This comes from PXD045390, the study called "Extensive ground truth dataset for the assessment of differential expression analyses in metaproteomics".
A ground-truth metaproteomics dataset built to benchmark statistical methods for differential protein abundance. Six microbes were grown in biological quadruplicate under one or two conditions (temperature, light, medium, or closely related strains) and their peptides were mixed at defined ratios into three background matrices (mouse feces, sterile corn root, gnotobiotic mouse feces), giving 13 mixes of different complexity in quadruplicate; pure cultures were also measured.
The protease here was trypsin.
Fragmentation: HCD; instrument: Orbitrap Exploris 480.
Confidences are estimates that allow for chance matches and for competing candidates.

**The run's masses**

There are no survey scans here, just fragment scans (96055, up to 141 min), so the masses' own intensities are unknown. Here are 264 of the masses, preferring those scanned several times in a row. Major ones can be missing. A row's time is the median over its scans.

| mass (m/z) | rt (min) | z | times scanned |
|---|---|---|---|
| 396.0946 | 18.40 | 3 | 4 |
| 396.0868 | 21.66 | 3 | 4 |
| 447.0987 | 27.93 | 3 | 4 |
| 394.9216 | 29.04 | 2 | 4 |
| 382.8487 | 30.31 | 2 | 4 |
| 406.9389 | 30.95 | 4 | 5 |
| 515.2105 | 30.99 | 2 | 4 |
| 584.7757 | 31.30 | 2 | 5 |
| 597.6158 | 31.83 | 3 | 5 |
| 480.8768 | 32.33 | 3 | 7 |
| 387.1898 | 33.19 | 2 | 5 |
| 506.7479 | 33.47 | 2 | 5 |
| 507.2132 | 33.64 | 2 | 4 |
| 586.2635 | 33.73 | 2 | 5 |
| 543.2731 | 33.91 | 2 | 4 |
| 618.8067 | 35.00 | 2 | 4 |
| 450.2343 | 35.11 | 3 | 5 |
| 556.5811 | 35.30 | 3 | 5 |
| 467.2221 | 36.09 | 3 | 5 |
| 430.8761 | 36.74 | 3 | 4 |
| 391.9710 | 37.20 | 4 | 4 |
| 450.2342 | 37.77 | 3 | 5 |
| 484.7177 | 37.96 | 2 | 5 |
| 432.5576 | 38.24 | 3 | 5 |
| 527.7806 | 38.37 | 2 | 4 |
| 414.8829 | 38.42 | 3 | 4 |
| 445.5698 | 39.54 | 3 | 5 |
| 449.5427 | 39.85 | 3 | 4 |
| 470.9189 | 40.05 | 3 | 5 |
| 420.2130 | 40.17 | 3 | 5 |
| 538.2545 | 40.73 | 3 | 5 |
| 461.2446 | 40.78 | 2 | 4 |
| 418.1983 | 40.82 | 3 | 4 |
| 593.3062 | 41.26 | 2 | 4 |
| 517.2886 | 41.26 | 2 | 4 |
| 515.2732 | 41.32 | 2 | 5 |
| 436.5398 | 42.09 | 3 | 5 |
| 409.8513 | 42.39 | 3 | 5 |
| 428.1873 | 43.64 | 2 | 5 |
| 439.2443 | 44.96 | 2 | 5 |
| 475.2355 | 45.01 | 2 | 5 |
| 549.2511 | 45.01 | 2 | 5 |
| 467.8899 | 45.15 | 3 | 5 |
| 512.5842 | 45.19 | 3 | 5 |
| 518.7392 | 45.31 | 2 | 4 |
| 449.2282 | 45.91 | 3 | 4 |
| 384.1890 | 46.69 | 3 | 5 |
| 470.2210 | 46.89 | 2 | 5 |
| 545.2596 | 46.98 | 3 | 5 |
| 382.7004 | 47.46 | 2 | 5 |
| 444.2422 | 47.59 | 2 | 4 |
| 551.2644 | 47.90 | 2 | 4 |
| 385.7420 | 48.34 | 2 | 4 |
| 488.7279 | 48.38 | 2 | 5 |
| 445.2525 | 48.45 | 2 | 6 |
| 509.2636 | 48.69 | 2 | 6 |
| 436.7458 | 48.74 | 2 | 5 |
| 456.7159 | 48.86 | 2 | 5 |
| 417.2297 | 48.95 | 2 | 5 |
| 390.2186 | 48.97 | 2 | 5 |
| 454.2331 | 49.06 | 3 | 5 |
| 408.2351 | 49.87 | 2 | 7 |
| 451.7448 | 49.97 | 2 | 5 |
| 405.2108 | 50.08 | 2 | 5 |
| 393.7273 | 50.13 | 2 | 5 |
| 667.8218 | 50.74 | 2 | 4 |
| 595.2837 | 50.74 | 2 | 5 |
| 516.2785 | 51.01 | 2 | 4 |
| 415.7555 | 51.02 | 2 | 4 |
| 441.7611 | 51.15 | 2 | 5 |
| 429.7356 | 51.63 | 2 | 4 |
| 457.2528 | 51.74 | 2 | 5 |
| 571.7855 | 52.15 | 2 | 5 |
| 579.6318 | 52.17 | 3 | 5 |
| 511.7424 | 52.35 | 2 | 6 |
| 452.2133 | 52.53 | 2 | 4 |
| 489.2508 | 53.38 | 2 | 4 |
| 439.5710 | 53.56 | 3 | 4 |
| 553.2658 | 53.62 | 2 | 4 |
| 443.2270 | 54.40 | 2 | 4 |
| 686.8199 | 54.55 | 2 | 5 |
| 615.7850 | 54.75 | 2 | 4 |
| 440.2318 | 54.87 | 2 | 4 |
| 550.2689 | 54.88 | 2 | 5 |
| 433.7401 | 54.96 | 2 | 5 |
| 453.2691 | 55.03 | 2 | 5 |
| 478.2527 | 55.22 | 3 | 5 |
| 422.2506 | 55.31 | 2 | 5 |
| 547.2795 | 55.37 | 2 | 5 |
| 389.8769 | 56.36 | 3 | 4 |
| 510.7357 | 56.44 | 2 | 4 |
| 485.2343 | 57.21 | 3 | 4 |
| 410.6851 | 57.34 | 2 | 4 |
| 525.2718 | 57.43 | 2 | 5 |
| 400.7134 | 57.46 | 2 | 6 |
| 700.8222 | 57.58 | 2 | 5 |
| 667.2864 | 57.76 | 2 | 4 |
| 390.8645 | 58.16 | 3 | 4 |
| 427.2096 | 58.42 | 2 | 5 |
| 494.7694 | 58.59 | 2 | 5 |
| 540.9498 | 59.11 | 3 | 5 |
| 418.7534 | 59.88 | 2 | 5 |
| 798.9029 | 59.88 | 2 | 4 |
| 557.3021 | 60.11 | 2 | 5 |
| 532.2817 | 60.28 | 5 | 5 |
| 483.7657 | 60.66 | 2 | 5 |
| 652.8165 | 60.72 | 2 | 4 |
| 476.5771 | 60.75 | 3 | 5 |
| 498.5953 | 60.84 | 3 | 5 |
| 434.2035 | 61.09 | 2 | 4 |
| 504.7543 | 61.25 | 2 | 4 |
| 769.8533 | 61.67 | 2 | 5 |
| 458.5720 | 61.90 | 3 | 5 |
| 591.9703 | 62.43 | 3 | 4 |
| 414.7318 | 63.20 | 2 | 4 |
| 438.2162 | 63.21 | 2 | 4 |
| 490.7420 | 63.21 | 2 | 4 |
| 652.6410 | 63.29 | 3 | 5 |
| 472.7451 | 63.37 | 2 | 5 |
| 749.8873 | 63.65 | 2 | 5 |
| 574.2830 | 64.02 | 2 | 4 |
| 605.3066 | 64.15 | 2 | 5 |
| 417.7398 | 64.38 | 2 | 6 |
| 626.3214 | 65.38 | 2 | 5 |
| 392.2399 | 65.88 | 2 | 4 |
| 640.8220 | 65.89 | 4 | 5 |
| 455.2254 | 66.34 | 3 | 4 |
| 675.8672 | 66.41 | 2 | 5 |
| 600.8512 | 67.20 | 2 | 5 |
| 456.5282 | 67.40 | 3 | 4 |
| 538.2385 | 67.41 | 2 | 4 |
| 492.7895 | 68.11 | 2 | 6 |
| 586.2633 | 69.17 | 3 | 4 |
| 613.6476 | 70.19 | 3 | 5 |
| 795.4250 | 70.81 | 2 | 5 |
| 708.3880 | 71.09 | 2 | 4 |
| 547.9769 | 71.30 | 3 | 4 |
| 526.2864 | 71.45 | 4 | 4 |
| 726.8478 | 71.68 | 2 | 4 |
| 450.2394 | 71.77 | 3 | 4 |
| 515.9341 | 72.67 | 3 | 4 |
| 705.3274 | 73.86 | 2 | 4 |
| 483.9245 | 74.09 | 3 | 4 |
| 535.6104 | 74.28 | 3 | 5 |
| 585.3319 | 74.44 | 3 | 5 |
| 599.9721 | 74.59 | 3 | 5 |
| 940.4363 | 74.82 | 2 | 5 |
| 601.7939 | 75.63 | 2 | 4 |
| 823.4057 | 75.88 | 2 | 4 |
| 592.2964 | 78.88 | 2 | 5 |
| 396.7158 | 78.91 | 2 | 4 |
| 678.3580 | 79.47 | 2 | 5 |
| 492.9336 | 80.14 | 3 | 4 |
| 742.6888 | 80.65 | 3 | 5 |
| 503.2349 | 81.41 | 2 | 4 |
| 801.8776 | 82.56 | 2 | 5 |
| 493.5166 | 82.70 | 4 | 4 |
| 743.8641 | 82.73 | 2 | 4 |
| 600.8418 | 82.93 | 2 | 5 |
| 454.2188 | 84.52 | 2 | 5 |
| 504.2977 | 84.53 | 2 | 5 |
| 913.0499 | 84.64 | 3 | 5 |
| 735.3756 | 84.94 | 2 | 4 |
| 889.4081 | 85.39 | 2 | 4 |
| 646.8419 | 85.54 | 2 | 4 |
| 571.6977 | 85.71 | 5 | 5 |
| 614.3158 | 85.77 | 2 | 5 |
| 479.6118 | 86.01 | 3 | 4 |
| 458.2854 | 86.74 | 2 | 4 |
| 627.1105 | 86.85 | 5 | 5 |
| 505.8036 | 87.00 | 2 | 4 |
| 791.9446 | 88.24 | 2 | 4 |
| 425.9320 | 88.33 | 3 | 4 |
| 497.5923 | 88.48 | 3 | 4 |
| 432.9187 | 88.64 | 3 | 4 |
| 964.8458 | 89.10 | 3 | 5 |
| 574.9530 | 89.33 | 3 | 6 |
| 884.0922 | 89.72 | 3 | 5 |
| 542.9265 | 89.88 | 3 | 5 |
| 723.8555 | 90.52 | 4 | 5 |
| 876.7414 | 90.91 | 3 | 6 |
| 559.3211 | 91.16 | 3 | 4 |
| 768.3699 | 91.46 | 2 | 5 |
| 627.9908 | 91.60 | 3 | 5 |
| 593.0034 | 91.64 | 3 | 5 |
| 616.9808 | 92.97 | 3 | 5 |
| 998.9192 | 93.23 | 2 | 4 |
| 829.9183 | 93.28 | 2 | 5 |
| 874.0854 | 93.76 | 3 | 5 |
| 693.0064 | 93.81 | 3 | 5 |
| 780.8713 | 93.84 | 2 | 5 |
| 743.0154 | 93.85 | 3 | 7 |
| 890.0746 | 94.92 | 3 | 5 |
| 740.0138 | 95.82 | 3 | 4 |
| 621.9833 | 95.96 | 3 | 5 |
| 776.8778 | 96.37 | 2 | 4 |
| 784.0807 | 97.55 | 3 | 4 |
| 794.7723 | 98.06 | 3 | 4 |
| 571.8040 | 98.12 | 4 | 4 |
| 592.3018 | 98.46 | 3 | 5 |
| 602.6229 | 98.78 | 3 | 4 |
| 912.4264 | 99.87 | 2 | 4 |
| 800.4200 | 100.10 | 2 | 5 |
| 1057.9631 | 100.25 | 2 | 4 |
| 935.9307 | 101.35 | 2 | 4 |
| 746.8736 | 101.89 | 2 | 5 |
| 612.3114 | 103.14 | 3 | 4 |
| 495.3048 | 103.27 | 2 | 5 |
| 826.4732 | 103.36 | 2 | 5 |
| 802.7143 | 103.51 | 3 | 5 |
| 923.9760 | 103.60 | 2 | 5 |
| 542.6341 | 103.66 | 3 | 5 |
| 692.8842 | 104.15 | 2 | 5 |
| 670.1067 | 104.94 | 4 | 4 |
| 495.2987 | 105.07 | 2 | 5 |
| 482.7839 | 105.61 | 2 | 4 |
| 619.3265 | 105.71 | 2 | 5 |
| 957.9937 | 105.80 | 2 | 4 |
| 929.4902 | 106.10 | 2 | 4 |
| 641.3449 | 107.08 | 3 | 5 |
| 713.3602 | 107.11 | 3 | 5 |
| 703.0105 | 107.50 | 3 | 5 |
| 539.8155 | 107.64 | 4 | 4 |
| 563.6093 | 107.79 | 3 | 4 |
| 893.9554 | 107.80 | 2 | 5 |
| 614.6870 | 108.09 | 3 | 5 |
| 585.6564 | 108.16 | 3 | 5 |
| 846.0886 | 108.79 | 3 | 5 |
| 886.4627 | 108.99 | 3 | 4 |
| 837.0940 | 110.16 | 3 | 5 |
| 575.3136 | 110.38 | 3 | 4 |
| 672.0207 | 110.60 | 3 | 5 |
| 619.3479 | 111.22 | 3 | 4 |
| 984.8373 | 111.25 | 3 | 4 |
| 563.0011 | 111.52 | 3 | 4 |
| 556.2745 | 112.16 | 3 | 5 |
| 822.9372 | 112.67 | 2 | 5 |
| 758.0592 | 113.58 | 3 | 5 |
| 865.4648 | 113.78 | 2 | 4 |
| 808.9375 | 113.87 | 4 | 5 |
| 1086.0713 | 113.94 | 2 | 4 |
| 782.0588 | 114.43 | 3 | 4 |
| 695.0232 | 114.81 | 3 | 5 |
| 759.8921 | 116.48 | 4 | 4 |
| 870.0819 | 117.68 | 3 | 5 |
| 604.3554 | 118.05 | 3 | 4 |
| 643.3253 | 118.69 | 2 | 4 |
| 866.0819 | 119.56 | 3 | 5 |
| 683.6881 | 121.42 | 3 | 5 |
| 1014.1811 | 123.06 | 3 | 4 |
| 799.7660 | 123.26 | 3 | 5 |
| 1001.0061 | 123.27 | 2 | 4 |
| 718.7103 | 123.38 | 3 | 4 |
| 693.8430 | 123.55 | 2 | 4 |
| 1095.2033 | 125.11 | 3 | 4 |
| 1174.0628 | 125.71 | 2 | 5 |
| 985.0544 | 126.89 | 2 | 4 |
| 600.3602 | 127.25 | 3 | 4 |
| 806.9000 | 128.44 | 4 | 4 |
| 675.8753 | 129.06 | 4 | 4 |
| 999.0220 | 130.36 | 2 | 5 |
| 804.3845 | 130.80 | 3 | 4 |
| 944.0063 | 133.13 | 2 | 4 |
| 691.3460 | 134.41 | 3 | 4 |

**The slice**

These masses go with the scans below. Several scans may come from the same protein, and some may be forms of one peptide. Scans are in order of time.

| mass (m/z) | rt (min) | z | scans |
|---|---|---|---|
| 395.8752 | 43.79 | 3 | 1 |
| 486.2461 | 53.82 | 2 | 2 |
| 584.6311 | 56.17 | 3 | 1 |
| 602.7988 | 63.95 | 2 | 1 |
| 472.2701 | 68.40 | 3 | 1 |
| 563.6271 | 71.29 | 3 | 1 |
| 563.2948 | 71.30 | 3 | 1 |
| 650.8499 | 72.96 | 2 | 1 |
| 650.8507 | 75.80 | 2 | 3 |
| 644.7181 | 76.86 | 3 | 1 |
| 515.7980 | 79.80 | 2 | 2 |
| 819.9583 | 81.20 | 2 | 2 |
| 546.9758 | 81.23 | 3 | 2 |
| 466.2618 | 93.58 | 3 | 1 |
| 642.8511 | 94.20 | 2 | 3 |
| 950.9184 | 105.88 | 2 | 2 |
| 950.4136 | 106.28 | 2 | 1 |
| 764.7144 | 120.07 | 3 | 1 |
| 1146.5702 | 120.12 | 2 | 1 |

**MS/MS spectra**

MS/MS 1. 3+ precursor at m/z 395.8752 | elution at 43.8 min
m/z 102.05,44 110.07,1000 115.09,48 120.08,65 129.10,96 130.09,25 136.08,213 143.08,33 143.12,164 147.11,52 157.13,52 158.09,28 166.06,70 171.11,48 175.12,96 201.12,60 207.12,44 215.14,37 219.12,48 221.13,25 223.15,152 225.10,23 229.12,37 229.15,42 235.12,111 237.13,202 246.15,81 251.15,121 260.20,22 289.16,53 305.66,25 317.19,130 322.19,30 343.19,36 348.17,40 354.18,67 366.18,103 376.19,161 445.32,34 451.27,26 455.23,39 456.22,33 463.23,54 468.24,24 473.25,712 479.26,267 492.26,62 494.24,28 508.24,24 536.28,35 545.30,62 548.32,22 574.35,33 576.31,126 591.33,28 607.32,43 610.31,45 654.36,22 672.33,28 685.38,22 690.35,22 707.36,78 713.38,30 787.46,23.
Peptide call: HIDIPHPSGGR
Probability: 99%
Source protein: Pseudouridine synthase (rluC, Q1MG68, Rhizobium johnstonii)
Interpreted peaks:
ion	m/z
immonium H	110.07
y(5)	473.25
b(4)	479.26
y(5)(2+)	237.13
y(4)	376.19
a(2)	223.15
b(5)	576.31
b(2)	251.15
PH internal	235.12
b(3)	366.18
y(1)	175.12
y(7)	707.36
y(7)(2+)	354.18
DIPH internal	463.23
y(3)	289.16
y(6)	610.31
PH-CO internal	207.12
b(3)-H2O	348.17
y(5)-H2O	455.23
y(5)-NH3	456.22
b(6)	713.38
y(1)-NH3	158.09
a(4)	451.27
y(6)(2+)	305.66
y(9)(2+)	468.24
a(5)	548.32
a(6)	685.38
Probably mixed in: IHAVDATYAAR, 3+, precursor 396.54. Ions: y(2) 246.15, y(3) 317.19, b(3) 322.19, b(5) 536.28, b(6) 607.32

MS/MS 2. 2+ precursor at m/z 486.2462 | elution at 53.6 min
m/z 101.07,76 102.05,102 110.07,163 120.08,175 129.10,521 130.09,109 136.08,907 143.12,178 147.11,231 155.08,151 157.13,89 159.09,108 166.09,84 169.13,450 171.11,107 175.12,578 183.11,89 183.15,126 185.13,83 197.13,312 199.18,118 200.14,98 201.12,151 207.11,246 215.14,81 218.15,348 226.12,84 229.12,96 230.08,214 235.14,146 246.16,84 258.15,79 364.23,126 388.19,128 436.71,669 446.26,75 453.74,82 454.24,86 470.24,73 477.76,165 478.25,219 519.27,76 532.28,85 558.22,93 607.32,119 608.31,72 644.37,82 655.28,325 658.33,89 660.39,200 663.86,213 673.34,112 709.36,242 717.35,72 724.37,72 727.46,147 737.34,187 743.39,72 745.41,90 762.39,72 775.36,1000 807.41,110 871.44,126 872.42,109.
Peptide call: VPPMDVDAK
Probability: 99%
Source protein: Pseudouridine synthase (rluC, Q1MG68, Rhizobium johnstonii)
Interpreted peaks:
ion	m/z
y(7)	775.36
y(8)(2+)	436.71
y(1)-H2O	129.10
a(2)	169.13
y(2)	218.15
PPMDVD internal	655.28
b(2)	197.13
y(1)	147.11
y(2)-NH3	201.12
y(7)(2+)	388.19
y(8)	872.42
y(1)-NH3	130.09
y(2)-H2O	200.14
PMDVD internal	558.22

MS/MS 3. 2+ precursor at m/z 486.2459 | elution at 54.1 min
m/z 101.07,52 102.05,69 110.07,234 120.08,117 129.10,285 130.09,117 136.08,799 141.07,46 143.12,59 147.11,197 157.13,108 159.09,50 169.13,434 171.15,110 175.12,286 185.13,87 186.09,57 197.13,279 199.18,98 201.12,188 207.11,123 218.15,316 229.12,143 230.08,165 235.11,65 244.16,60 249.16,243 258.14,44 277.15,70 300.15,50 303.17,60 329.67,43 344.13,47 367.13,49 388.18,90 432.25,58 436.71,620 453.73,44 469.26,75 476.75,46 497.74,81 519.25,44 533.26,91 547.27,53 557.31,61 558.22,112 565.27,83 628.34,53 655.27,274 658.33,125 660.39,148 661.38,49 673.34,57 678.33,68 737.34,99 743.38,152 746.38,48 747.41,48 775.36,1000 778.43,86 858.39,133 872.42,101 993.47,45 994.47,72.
Same precursor as scan 2 and at about the same time. Shared peaks include that scan's b(2), y(1), y(2), y(7), y(7)(2+), y(8) and y(8)(2+).
Peptide call: VPPMDVDAK
Probability: 99%
Source protein: Pseudouridine synthase (rluC, Q1MG68, Rhizobium johnstonii)
Interpreted peaks:
ion	m/z
y(7)	775.36
y(8)(2+)	436.71
a(2)	169.13
y(2)	218.15
y(1)-H2O	129.10
b(2)	197.13
PPMDVD internal	655.27
y(1)	147.11
y(2)-NH3	201.12
y(1)-NH3	130.09
PMDVD internal	558.22
y(8)	872.42
y(7)(2+)	388.18
y(4)	432.25
y(5)	547.27

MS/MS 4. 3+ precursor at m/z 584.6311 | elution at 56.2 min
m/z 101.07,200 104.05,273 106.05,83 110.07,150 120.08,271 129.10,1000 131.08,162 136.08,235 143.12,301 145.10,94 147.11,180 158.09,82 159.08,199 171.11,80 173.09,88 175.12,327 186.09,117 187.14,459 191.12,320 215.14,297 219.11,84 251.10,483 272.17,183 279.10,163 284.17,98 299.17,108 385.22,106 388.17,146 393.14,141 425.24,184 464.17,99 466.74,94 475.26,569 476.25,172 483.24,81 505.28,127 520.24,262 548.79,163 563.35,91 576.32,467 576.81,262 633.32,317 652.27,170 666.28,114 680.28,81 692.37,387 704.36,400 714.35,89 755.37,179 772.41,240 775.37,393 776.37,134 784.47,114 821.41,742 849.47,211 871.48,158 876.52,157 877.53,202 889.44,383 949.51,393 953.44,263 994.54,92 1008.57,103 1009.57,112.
Peptide call: AGIEHIKVEPDEAGMR
Probability: 60%
Could also be: something unlisted (confidence 40%)
Source protein: Pseudouridine synthase (rluC, Q1MG68, Rhizobium johnstonii), if the peptide is right
Interpreted peaks:
ion	m/z
y(1)	175.12
immonium M	104.05
a(2)	101.07
immonium H	110.07
y(7)(2+)	388.17
y(1)-NH3	158.09
Probably mixed in: DYNAALSEER, 2+, precursor 584.27. Ions: b(2) 279.10, y(4) 520.24, y(5) 633.32, y(6) 704.36, y(8) 889.44

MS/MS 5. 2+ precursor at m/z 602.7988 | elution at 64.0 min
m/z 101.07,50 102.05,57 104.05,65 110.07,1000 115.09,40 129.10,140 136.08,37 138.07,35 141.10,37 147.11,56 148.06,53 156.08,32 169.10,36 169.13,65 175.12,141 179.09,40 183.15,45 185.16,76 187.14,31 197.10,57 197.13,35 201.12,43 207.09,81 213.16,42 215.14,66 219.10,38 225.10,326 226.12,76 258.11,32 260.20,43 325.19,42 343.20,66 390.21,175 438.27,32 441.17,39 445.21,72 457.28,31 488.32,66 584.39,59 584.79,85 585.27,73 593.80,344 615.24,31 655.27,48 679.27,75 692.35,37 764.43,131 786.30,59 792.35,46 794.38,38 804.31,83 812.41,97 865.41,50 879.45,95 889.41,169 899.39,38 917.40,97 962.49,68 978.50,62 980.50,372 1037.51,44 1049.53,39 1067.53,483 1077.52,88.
Peptide call: HSTDFELLSR
Probability: 99%
Source protein: Pseudouridine synthase (rluC, Q1MG68, Rhizobium johnstonii)
Interpreted peaks:
ion	m/z
immonium H	110.07
y(9)	1067.53
y(8)	980.50
prec-H2O(2+)	593.80
b(2)	225.10
y(1)	175.12
y(6)	764.43
y(7)	879.45
b(2)-H2O	207.09
y(8)-H2O	962.49
y(4)	488.32
a(2)	197.10
immonium E	102.05
LS internal	201.12
b(4)	441.17
y(9)-H2O	1049.53

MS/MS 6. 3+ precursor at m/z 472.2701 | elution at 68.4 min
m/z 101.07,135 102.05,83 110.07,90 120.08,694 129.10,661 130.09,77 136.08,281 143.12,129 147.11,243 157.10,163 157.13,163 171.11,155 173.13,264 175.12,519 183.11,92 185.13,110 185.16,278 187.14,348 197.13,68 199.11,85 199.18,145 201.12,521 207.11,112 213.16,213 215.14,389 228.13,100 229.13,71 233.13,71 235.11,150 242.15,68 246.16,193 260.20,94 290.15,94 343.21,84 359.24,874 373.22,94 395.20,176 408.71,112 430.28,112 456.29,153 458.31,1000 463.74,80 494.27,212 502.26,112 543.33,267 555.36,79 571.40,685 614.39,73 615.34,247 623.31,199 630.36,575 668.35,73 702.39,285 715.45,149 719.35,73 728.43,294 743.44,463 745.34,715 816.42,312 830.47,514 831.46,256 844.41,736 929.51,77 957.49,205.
Peptide call: LDRDTSGVLVIAR
Probability: 95%
Source protein: Pseudouridine synthase (rluC, Q1MG68, Rhizobium johnstonii)
Interpreted peaks:
ion	m/z
y(4)	458.31
y(3)	359.24
b(8)	844.41
b(7)	745.34
y(5)	571.40
a(2)	201.12
y(1)	175.12
a(8)	816.42
b(9)	957.49
y(2)	246.16
a(9)	929.51
y(2)-NH3	229.13
Probably mixed in: ISISSPIAR, 2+, precursor 472.28. Ions: y(4) 456.29, y(5) 543.33, y(6) 630.36, y(7) 743.44, y(8) 830.47

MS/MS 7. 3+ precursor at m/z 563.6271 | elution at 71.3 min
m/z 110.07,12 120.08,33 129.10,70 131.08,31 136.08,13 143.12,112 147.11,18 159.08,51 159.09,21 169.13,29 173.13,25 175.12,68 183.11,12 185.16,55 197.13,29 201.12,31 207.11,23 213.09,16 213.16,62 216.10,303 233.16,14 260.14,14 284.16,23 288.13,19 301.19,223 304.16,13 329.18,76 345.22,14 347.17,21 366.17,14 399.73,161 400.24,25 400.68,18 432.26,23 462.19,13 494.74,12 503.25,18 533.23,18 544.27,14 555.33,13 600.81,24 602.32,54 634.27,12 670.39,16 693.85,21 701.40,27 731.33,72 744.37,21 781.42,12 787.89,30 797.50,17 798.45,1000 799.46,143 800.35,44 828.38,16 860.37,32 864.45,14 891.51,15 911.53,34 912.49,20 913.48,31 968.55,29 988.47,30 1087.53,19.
Peptide call: ISTWLVKEPTADGDR at M+1
Probability: 99%
Source protein: Pseudouridine synthase (rluC, Q1MG68, Rhizobium johnstonii)
Interpreted peaks:
ion	m/z
y(7)	731.33
y(1)	175.12
y(8)	860.37
b(2)	201.12
y(9)	988.47
y(14)(2+)	787.89
a(2)	173.13
y(11)(2+)	600.81
b(3)-H2O	284.16
y(12)(2+)	693.85
y(3)	347.17
y(13)(2+)	744.37
immonium W	159.09
y(10)	1087.53
y(5)	533.23
y(7)(2+)	366.17
y(10)(2+)	544.27
y(4)	462.19
y(9)(2+)	494.74
y(6)	634.27
b(2)-H2O	183.11

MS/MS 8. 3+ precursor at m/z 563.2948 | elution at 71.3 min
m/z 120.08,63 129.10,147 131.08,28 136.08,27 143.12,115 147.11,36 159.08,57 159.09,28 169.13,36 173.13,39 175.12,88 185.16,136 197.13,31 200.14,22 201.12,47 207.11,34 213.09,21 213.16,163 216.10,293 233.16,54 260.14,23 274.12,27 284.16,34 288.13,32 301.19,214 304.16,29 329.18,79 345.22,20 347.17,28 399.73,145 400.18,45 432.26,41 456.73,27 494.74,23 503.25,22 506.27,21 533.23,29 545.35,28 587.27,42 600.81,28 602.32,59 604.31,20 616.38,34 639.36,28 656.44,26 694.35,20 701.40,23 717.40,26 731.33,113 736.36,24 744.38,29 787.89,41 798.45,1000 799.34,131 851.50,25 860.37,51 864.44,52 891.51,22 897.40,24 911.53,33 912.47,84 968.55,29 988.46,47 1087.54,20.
Peptide call: ISTWLVKEPTADGDR
Probability: 90%
Source protein: Pseudouridine synthase (rluC, Q1MG68, Rhizobium johnstonii)
Interpreted peaks:
ion	m/z
y(7)	731.33
y(1)	175.12
y(8)	860.37
y(9)	988.46
b(2)	201.12
y(14)(2+)	787.89
a(2)	173.13
b(3)-H2O	284.16
y(13)(2+)	744.38
y(5)	533.23
immonium W	159.09
y(3)	347.17
y(11)(2+)	600.81
y(9)(2+)	494.74
y(10)	1087.54

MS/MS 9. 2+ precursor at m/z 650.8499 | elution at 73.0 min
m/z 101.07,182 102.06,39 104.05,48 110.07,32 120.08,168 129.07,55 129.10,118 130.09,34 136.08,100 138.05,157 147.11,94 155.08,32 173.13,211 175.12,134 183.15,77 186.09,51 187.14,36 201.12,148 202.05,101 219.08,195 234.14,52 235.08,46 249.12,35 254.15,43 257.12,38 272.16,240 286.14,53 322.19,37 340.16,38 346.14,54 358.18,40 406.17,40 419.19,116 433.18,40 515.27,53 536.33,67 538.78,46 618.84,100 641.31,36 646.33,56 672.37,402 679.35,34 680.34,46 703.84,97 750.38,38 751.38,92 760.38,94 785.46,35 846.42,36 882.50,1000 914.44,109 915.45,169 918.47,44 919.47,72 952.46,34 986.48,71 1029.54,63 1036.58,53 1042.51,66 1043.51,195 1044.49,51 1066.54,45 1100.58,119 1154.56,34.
Peptide call: TVAM[+15.9949]PIPALSER
Probability: 99%
Source protein: NADH-quinone oxidoreductase subunit J (nqo10, Q1MIK5, Rhizobium johnstonii)
Interpreted peaks:
ion	m/z
y(8)	882.50
y(6)	672.37
b(3)	272.16
a(2)	173.13
AM[+15.9949] internal	219.08
b(2)	201.12
y(1)	175.12
y(10)	1100.58
b(4)	419.19
y(9)	1029.54
y(10)-CH4SO	1036.58
y(9)(2+)	515.27
immonium M	104.05
b(3)-H2O	254.15
M[+15.9949]PI internal	358.18
immonium E	102.06
y(7)	785.46

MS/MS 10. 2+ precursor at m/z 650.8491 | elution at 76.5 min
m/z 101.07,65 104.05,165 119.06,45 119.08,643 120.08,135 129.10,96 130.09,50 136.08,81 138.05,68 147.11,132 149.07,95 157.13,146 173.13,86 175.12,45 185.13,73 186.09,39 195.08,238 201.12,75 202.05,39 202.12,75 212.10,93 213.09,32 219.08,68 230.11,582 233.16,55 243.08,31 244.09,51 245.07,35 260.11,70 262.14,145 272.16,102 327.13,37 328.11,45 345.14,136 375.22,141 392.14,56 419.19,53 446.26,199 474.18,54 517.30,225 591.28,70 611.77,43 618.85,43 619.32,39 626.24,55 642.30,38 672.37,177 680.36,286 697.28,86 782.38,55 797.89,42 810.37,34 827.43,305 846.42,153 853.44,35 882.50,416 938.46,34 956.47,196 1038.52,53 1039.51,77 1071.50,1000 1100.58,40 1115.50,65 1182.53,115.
The same precursor as scan 9, but 4 min later. Shared peaks include scan 9's b(2), b(3), b(4), y(1), y(6), y(8) and y(10).
Peptide call: TVAM[+15.9949]PIPALSER
Probability: 90%
Source protein: NADH-quinone oxidoreductase subunit J (nqo10, Q1MIK5, Rhizobium johnstonii)
Interpreted peaks:
ion	m/z
y(8)	882.50
y(6)	672.37
immonium M	104.05
b(3)	272.16
a(2)	173.13
b(2)	201.12
b(4)	419.19
y(1)	175.12
prec-CH4SO(2+)	618.85
y(10)	1100.58
Probably mixed in: TQDEFYAALDK, 2+, precursor 650.81. Ions: y(1) 147.11, b(2) 230.11, y(2) 262.14, b(3) 345.14, y(3) 375.22, y(4) 446.26, b(4) 474.18, y(5) 517.30, y(6) 680.36, y(7) 827.43, y(8) 956.47, y(9) 1071.50

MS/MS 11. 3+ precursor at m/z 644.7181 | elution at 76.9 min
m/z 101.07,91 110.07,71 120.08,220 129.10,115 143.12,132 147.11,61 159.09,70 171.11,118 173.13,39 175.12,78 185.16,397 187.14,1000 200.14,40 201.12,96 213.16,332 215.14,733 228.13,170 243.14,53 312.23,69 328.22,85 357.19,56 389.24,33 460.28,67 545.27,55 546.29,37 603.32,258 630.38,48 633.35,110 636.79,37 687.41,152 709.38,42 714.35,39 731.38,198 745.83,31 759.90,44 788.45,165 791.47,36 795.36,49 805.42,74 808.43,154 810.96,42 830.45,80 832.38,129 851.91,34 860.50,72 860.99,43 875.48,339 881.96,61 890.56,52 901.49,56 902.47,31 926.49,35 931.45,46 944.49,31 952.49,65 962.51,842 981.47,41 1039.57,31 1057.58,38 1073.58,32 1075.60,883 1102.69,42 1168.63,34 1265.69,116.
Peptide call: VIVLNKPPGLAVQGGSGVAR
Probability: 65%
Could also be: VIVLNKPPGIAVQGGSGVAR (confidence 30%)
Leucine and isoleucine cannot be told apart here.
Source protein: Pseudouridine synthase (rluC, Q1MG68, Rhizobium johnstonii)
Interpreted peaks (top candidate):
ion	m/z
a(2)	185.16
b(2)	213.16
y(7)	603.32
y(8)	731.38
GVA internal	228.13
y(14)	1265.69
y(14)(2+)	633.35
immonium Q	101.07
y(9)	830.45
y(1)	175.12
y(18)(2+)	860.50
b(3)	312.23
y(10)	901.49
y(8)-H2O(2+)	357.19
y(17)(2+)	810.96
b(11)	1102.69
y(8)-NH3	714.35
y(6)	546.29
y(13)	1168.63
Probably mixed in: TIISSTGGIALEK, 2+, precursor 645.37. Ions: y(1) 147.11, b(2) 215.14, b(3) 328.22, y(3) 389.24, y(4) 460.28, y(6) 630.38, y(7) 687.41, y(8) 788.45, y(9) 875.48, y(10) 962.51, y(11) 1075.60

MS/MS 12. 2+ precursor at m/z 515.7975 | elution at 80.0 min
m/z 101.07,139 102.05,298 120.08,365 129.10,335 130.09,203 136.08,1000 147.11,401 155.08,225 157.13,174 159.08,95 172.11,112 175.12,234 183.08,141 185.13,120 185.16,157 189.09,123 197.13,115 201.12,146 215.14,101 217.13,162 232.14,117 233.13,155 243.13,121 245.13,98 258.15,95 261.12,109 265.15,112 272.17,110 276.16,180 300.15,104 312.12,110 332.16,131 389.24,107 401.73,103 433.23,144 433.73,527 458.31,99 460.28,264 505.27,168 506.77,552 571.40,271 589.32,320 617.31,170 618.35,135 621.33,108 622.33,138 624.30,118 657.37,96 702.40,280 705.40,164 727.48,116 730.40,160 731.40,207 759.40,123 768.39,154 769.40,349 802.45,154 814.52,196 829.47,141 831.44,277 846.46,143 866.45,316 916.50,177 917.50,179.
Against scan 6, the neutral mass is about 384.21 Da lighter. The peaks in common include scan 6's y(1), y(4) and y(5).
Peptide call: DTSGVLVIAR
Probability: 90%
Could also be: IADLLGVSSR (confidence 5%)
More than one sequence is compatible with the scan.
Source protein: Pseudouridine synthase (rluC, Q1MG68, Rhizobium johnstonii)
Interpreted peaks (top candidate):
ion	m/z
y(5)	571.40
y(1)	175.12
y(8)	814.52
a(2)	189.09
y(7)	727.48
y(4)	458.31

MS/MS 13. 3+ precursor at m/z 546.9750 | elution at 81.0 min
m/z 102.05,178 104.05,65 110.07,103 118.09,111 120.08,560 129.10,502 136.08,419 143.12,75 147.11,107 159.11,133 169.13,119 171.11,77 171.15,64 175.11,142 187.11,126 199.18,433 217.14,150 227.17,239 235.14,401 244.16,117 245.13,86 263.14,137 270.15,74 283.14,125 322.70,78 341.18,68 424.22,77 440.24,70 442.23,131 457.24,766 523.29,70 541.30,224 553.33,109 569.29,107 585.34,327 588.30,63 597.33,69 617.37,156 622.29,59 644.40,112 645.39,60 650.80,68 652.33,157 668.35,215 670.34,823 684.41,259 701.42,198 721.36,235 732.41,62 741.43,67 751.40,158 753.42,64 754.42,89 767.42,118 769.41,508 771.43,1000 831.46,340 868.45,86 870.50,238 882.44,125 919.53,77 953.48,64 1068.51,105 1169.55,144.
Peptide call: TPATAVEVVSVKPGQGV
Probability: 99%
Source protein: NADH-quinone oxidoreductase subunit J (nqo10, Q1MIK5, Rhizobium johnstonii)
Interpreted peaks:
ion	m/z
y(8)	771.43
b(7)	670.34
y(5)	457.24
b(8)	769.41
y(7)	684.41
y(9)	870.50
b(6)	541.30
immonium E	102.05
b(8)-H2O	751.40
b(7)-H2O	652.33
y(2)	175.11
VS-CO internal	159.11
b(5)	442.23
VS internal	187.11
PGQ internal	283.14
y(1)	118.09
PATAVE internal	569.29
y(8)-NH3	754.42
b(5)-H2O	424.22
a(2)	171.11
b(3)	270.15
b(6)-H2O	523.29
PATA internal	341.18
y(8)-H2O	753.42
Probably mixed in: QLHADGVFAGPVSLTK, 3+, precursor 547.30. Ions: y(1) 147.11, b(6) 622.29, y(6) 644.40, y(7) 701.42, b(7) 721.36, y(9) 919.53

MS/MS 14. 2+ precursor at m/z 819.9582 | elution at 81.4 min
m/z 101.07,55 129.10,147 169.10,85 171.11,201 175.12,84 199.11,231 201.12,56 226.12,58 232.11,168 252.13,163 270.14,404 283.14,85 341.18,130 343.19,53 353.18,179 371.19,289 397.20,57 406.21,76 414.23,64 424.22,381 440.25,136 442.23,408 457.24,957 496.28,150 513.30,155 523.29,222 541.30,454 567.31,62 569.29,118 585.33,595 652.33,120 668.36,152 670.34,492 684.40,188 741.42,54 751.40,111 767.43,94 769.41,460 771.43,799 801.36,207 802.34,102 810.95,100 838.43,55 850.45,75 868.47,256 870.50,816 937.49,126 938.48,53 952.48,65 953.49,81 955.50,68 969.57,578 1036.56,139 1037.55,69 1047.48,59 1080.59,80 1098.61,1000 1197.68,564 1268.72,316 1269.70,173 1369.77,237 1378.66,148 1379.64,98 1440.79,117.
Same neutral mass as scan 13, at another charge and at about the same time. The peaks in common include that scan's b(5), b(6), b(7), b(8), y(5), y(7), y(8) and y(9).
Peptide call: TPATAVEVVSVKPGQGV
Probability: 98%
Source protein: NADH-quinone oxidoreductase subunit J (nqo10, Q1MIK5, Rhizobium johnstonii)
Interpreted peaks:
ion	m/z
y(11)	1098.61
y(5)	457.24
y(9)	870.50
y(8)	771.43
y(6)	585.33
y(10)	969.57
y(12)	1197.68
b(7)	670.34
b(8)	769.41
b(6)	541.30
b(5)	442.23
b(3)	270.14
b(5)-H2O	424.22
y(13)	1268.72
b(4)	371.19
b(9)	868.47
y(14)	1369.77
b(2)	199.11
b(6)-H2O	523.29
a(2)	171.11
y(7)	684.40
b(4)-H2O	353.18
b(3)-H2O	252.13
a(6)	513.30
b(11)-H2O	1036.56
PATA internal	341.18
b(10)-H2O	937.49
b(7)-H2O	652.33
PATAVE internal	569.29
y(15)	1440.79
b(8)-H2O	751.40
prec-H2O(2+)	810.95
PA internal	169.10
PGQ internal	283.14
a(5)	414.23
immonium Q	101.07

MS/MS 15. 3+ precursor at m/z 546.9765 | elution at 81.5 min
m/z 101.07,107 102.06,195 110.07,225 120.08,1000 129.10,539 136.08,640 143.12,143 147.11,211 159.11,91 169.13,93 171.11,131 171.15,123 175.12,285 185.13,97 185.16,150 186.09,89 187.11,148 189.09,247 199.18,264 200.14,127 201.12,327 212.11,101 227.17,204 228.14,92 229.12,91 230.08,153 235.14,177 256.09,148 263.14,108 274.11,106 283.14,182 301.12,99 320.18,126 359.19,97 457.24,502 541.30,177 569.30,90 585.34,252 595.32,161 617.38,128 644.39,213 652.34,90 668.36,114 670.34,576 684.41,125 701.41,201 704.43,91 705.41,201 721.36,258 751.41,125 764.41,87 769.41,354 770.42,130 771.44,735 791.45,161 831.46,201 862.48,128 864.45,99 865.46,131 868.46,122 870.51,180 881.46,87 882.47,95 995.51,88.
Same precursor as scan 13 and at about the same time. Shared peaks include scan 13's b(6), b(7), b(8), y(5), y(7), y(8) and y(9).
Peptide call: TPATAVEVVSVKPGQGV
Probability: 90%
Source protein: NADH-quinone oxidoreductase subunit J (nqo10, Q1MIK5, Rhizobium johnstonii)
Interpreted peaks:
ion	m/z
y(8)	771.44
b(7)	670.34
y(5)	457.24
b(8)	769.41
y(6)	585.34
immonium E	102.06
PGQ internal	283.14
y(9)	870.51
b(6)	541.30
a(2)	171.11
y(7)	684.41
b(8)-H2O	751.41
immonium Q	101.07
b(7)-H2O	652.34

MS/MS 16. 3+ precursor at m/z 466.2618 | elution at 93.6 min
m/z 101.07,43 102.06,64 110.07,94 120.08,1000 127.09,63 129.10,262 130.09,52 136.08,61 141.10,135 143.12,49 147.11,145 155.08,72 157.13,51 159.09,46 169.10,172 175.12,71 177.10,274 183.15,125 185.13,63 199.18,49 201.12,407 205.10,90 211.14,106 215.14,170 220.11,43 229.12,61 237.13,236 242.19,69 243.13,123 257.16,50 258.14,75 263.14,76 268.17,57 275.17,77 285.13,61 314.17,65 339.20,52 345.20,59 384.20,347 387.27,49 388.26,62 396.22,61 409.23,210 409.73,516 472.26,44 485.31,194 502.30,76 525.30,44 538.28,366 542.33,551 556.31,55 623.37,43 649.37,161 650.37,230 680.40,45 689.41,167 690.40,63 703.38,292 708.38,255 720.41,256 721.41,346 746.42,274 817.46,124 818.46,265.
Peptide call: VHFPGLGFGPLQK
Probability: 99%
Source protein: Pseudouridine synthase (rluC, Q1MG68, Rhizobium johnstonii)
Interpreted peaks:
ion	m/z
immonium F	120.08
y(5)	542.33
b(5)	538.28
b(3)	384.20
y(7)	746.42
GF-CO internal	177.10
y(1)-H2O	129.10
b(7)	708.38
b(2)	237.13
y(4)	485.31
y(6)	689.41
y(12)(2+)	649.37
y(1)	147.11
immonium H	110.07
GF internal	205.10
y(2)	275.17
y(2)-NH3	258.14
PG internal	155.08
PG-CO internal	127.09
y(3)	388.26
HF internal	285.13
GPLQ internal	396.22
y(6)(2+)	345.20
PGL internal	268.17
PLQ internal	339.20
y(1)-NH3	130.09
y(2)-H2O	257.16
y(5)-NH3	525.30
PGLGF internal	472.26
immonium Q	101.07
Probably mixed in: LPAFDVLR, 2+, precursor 465.77. Ions: y(1) 175.12, b(2) 211.14, y(3) 387.27, y(4) 502.30, y(6) 720.41, y(7) 817.46

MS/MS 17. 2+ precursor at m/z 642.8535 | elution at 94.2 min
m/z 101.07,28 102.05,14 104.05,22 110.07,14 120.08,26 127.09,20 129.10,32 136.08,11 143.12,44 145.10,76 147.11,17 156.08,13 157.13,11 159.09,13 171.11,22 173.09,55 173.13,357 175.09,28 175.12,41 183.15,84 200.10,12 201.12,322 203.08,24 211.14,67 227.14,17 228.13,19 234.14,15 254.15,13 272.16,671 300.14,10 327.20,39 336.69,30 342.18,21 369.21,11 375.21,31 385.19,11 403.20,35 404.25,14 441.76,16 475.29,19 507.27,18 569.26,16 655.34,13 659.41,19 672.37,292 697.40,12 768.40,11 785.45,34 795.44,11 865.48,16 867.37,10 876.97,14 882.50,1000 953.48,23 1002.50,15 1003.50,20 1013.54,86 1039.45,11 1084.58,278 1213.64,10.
Relative to scan 10, the neutral mass is about 15.99 Da lighter. The peaks in common include that scan's b(2), b(3), y(1), y(6) and y(8). Moved by the same mass: that scan's b(4) to 403.20, y(10) to 1084.58.
Peptide call: TVAMPIPALSER
Probability: 99%
Source protein: NADH-quinone oxidoreductase subunit J (nqo10, Q1MIK5, Rhizobium johnstonii)
Interpreted peaks:
ion	m/z
y(8)	882.50
b(3)	272.16
a(2)	173.13
b(2)	201.12
y(6)	672.37
y(10)	1084.58
y(9)	1013.54
PI-CO internal	183.15
PI internal	211.14
VA-CO internal	143.12
y(1)	175.12
b(4)	403.20
y(7)	785.45
a(4)	375.21
y(6)(2+)	336.69
AM-CO internal	175.09
AM internal	203.08
immonium M	104.05
VA internal	171.11
MPI internal	342.18
y(9)(2+)	507.27
y(8)(2+)	441.76
y(8)-NH3	865.48
immonium E	102.05
y(6)-NH3	655.34
b(3)-H2O	254.15
PALS internal	369.21
b(4)-H2O	385.19
AMP internal	300.14

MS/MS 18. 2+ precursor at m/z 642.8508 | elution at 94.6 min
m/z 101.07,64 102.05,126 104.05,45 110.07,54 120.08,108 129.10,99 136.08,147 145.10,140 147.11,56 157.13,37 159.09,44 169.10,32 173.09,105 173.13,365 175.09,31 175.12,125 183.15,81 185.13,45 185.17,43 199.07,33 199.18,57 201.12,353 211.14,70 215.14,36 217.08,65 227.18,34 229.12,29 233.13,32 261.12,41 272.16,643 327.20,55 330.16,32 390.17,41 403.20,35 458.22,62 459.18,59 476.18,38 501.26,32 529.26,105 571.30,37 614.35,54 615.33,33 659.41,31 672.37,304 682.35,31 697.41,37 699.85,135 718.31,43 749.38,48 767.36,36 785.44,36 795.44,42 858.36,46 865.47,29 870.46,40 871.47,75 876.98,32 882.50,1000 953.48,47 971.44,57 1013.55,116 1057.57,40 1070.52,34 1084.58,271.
Same precursor as scan 17 and at about the same time. Shared peaks include that scan's b(2), b(3), b(4), y(1), y(6), y(8), y(9) and y(10).
Peptide call: TVAMPIPALSER
Probability: 99%
Source protein: NADH-quinone oxidoreductase subunit J (nqo10, Q1MIK5, Rhizobium johnstonii)
Interpreted peaks:
ion	m/z
y(8)	882.50
b(3)	272.16
a(2)	173.13
b(2)	201.12
y(6)	672.37
y(10)	1084.58
immonium E	102.05
y(1)	175.12
y(9)	1013.55
PI-CO internal	183.15
PI internal	211.14
SE internal	217.08
AL internal	185.13
immonium M	104.05
AL-CO internal	157.13
b(4)	403.20
SE-H2O internal	199.07
PA internal	169.10

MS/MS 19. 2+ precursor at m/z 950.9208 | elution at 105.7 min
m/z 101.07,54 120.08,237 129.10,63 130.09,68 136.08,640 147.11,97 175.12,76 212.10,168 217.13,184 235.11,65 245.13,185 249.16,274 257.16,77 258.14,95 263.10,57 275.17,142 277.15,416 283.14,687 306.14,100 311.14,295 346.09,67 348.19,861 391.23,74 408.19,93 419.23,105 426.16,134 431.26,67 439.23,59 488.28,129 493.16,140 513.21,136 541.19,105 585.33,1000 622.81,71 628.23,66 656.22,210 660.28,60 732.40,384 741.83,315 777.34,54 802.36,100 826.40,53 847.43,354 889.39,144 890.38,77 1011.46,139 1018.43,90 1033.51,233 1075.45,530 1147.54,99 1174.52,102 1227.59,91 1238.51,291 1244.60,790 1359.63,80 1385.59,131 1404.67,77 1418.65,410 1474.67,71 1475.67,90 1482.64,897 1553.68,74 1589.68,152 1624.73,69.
Peptide call: YFDDDPNWDFPGGVQK at M+1
Probability: 99%
Source protein: Pseudouridine synthase (rluC, Q1MG68, Rhizobium johnstonii)
Interpreted peaks:
ion	m/z
y(6)	585.33
y(11)	1244.60
a(2)	283.14
immonium Y	136.08
y(7)	732.40
y(8)	847.43
b(2)	311.14
immonium F	120.08
y(9)	1033.51
b(5)	656.22
FP internal	245.13
FP-CO internal	217.13
PN internal	212.10
y(14)	1589.68
y(2)	275.17
FDDD internal	493.16
DPNW internal	513.21
b(3)	426.16
y(5)	488.28
b(4)	541.19
y(10)	1147.54
y(1)	147.11
y(2)-NH3	258.14
y(11)-NH3	1227.59
y(13) M+1	1475.67
y(12)	1359.63
y(2)-H2O	257.16
y(11)(2+)	622.81
y(13)	1474.67
y(1)-NH3	130.09
DDD internal	346.09
y(4)	431.26
FD-CO internal	235.11
y(1)-H2O	129.10
PNWDF internal	660.28
PGGVQ internal	439.23
FD internal	263.10
immonium Q	101.07

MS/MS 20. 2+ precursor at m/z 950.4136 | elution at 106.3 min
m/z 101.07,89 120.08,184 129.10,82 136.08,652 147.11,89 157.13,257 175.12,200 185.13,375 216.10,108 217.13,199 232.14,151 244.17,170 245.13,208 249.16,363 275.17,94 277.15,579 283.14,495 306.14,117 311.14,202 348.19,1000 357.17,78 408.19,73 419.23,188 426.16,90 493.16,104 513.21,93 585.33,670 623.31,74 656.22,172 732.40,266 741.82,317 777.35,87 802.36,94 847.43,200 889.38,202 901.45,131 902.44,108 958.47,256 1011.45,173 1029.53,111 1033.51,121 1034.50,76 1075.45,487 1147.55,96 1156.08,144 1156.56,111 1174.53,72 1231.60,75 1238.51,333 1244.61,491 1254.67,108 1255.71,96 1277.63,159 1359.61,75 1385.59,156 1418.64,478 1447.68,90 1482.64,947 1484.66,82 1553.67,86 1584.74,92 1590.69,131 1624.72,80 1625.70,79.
Peptide call: YFDDDPNWDFPGGVQK
Probability: 99%
Source protein: Pseudouridine synthase (rluC, Q1MG68, Rhizobium johnstonii)
Interpreted peaks:
ion	m/z
y(6)	585.33
immonium Y	136.08
a(2)	283.14
y(11)	1244.61
y(7)	732.40
b(2)	311.14
y(8)	847.43
immonium F	120.08
b(5)	656.22
y(9)	1033.51
FDDD internal	493.16
y(10)	1147.55
y(2)	275.17
DPNW internal	513.21
b(3)	426.16
y(1)	147.11
immonium Q	101.07
y(1)-H2O	129.10

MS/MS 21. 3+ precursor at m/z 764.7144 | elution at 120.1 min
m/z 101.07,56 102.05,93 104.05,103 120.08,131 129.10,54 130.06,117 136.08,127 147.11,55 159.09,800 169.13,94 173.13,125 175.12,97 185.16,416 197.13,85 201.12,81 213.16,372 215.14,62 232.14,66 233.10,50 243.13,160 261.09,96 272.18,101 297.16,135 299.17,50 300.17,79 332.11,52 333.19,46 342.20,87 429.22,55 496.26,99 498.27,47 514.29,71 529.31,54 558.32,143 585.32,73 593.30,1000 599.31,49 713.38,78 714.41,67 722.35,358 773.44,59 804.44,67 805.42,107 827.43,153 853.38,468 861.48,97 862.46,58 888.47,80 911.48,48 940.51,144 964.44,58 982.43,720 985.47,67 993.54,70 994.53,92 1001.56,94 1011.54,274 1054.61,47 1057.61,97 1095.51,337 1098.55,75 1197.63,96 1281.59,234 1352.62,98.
Peptide call: VLETAAQNLAWLEMEPYTGR
Probability: 65%
Could also be: VIETAAQNLAWLEMEPYTGR (confidence 30%)
Leucine and isoleucine cannot be told apart here.
Source protein: Pseudouridine synthase (rluC, Q1MG68, Rhizobium johnstonii)
Interpreted peaks (top candidate):
ion	m/z
y(5)	593.30
immonium W	159.09
y(8)	982.43
y(7)	853.38
a(2)	185.16
b(2)	213.16
y(6)	722.35
y(9)	1095.51
b(10)	1011.54
y(10)	1281.59
LE internal	243.13
b(8)	827.43
b(9)	940.51
y(5)(2+)	297.16
immonium Y	136.08
immonium M	104.05
WL-CO internal	272.18
y(11)	1352.62
y(1)	175.12
EM internal	261.09
b(11)	1197.63
immonium E	102.05
b(3)	342.20
WL internal	300.17
b(7)	713.38
b(6)	585.32
b(5)	514.29
b(10)-H2O	993.54
y(2)	232.14
LE-CO internal	215.14
immonium Q	101.07
EM-CO internal	233.10
NLA internal	299.17
y(3)	333.19

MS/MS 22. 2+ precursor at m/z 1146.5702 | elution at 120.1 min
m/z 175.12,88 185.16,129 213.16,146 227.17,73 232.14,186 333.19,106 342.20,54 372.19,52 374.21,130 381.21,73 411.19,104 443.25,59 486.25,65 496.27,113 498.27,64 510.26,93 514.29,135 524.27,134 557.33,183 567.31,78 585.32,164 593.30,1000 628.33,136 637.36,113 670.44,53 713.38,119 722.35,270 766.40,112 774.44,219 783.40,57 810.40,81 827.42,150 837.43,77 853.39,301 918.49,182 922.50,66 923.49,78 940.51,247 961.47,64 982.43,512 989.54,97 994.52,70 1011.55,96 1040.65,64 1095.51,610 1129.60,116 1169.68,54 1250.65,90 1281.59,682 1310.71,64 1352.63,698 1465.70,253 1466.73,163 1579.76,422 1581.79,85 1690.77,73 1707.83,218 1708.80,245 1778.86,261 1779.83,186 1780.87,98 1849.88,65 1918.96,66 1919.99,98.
Peptide call: VLETAAQNLAWLEMEPYTGR
Probability: 65%
Could also be: VIETAAQNLAWLEMEPYTGR (confidence 30%)
Leucine and isoleucine cannot be told apart here.
Source protein: Pseudouridine synthase (rluC, Q1MG68, Rhizobium johnstonii)
Interpreted peaks (top candidate):
ion	m/z
y(5)	593.30
y(11)	1352.63
y(10)	1281.59
y(9)	1095.51
y(8)	982.43
y(13)	1579.76
y(7)	853.39
y(6)	722.35
y(15)	1778.86
y(12)	1465.70
b(9)	940.51
y(14)	1707.83
y(2)	232.14
a(6)	557.33
b(6)	585.32
b(8)	827.42
b(2)	213.16
b(5)	514.29
a(2)	185.16
b(7)	713.38
b(5)-H2O	496.27
y(3)	333.19
b(10)	1011.55
y(1)	175.12
b(8)-NH3	810.40
b(9)-NH3	923.49
b(6)-H2O	567.31
y(14)-NH3	1690.77
b(10)-NH3	994.52
b(9)-H2O	922.50
y(16)	1849.88
b(12)	1310.71
b(4)	443.25
b(3)	342.20
TAAQ internal	372.19

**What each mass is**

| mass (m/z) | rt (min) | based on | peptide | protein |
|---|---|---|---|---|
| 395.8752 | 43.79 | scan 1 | HIDIPHPSGGR | rluC |
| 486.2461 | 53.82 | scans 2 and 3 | VPPMDVDAK | rluC |
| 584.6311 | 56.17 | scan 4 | AGIEHIKVEPDEAGMR (uncertain) | rluC, if the peptide is right |
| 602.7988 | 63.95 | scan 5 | HSTDFELLSR | rluC |
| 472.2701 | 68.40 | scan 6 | LDRDTSGVLVIAR | rluC |
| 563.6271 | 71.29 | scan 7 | ISTWLVKEPTADGDR at M+1 | rluC |
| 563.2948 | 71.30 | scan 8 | ISTWLVKEPTADGDR | rluC |
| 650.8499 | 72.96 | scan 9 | TVAM[+15.9949]PIPALSER | nqo10 |
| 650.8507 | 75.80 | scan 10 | TVAM[+15.9949]PIPALSER | nqo10 |
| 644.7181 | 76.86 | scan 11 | VIVLNKPPGLAVQGGSGVAR (I or L uncertain) | rluC |
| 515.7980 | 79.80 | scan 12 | DTSGVLVIAR | rluC |
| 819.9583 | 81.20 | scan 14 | TPATAVEVVSVKPGQGV | nqo10 |
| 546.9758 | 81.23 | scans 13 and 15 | TPATAVEVVSVKPGQGV | nqo10 |
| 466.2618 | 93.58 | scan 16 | VHFPGLGFGPLQK | rluC |
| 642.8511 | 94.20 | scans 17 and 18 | TVAMPIPALSER | nqo10 |
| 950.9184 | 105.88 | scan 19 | YFDDDPNWDFPGGVQK at M+1 | rluC |
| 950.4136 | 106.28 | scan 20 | YFDDDPNWDFPGGVQK | rluC |
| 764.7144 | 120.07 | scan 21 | VLETAAQNLAWLEMEPYTGR (I or L uncertain) | rluC |
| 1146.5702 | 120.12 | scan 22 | VLETAAQNLAWLEMEPYTGR (I or L uncertain) | rluC |

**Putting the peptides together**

- Scans 1, 2, 3, 5, 6, 7, 8, 11, 12, 16, 19, 20, 21 and 22: 10 peptides of Pseudouridine synthase (rluC, Q1MG68, Rhizobium johnstonii). These scans cover residues 24-36, 64-72, 85-94, 103-122, 145-157, 193-207, 227-246, 267-282 and 290-300 of its 330 residues. Scan 4 may belong here too.
- Scans 9, 10, 13, 14, 15, 17 and 18: 2 peptides of NADH-quinone oxidoreductase subunit J (nqo10, Q1MIK5, Rhizobium johnstonii). These scans cover residues 122-133 and 188-204 of its 204 residues.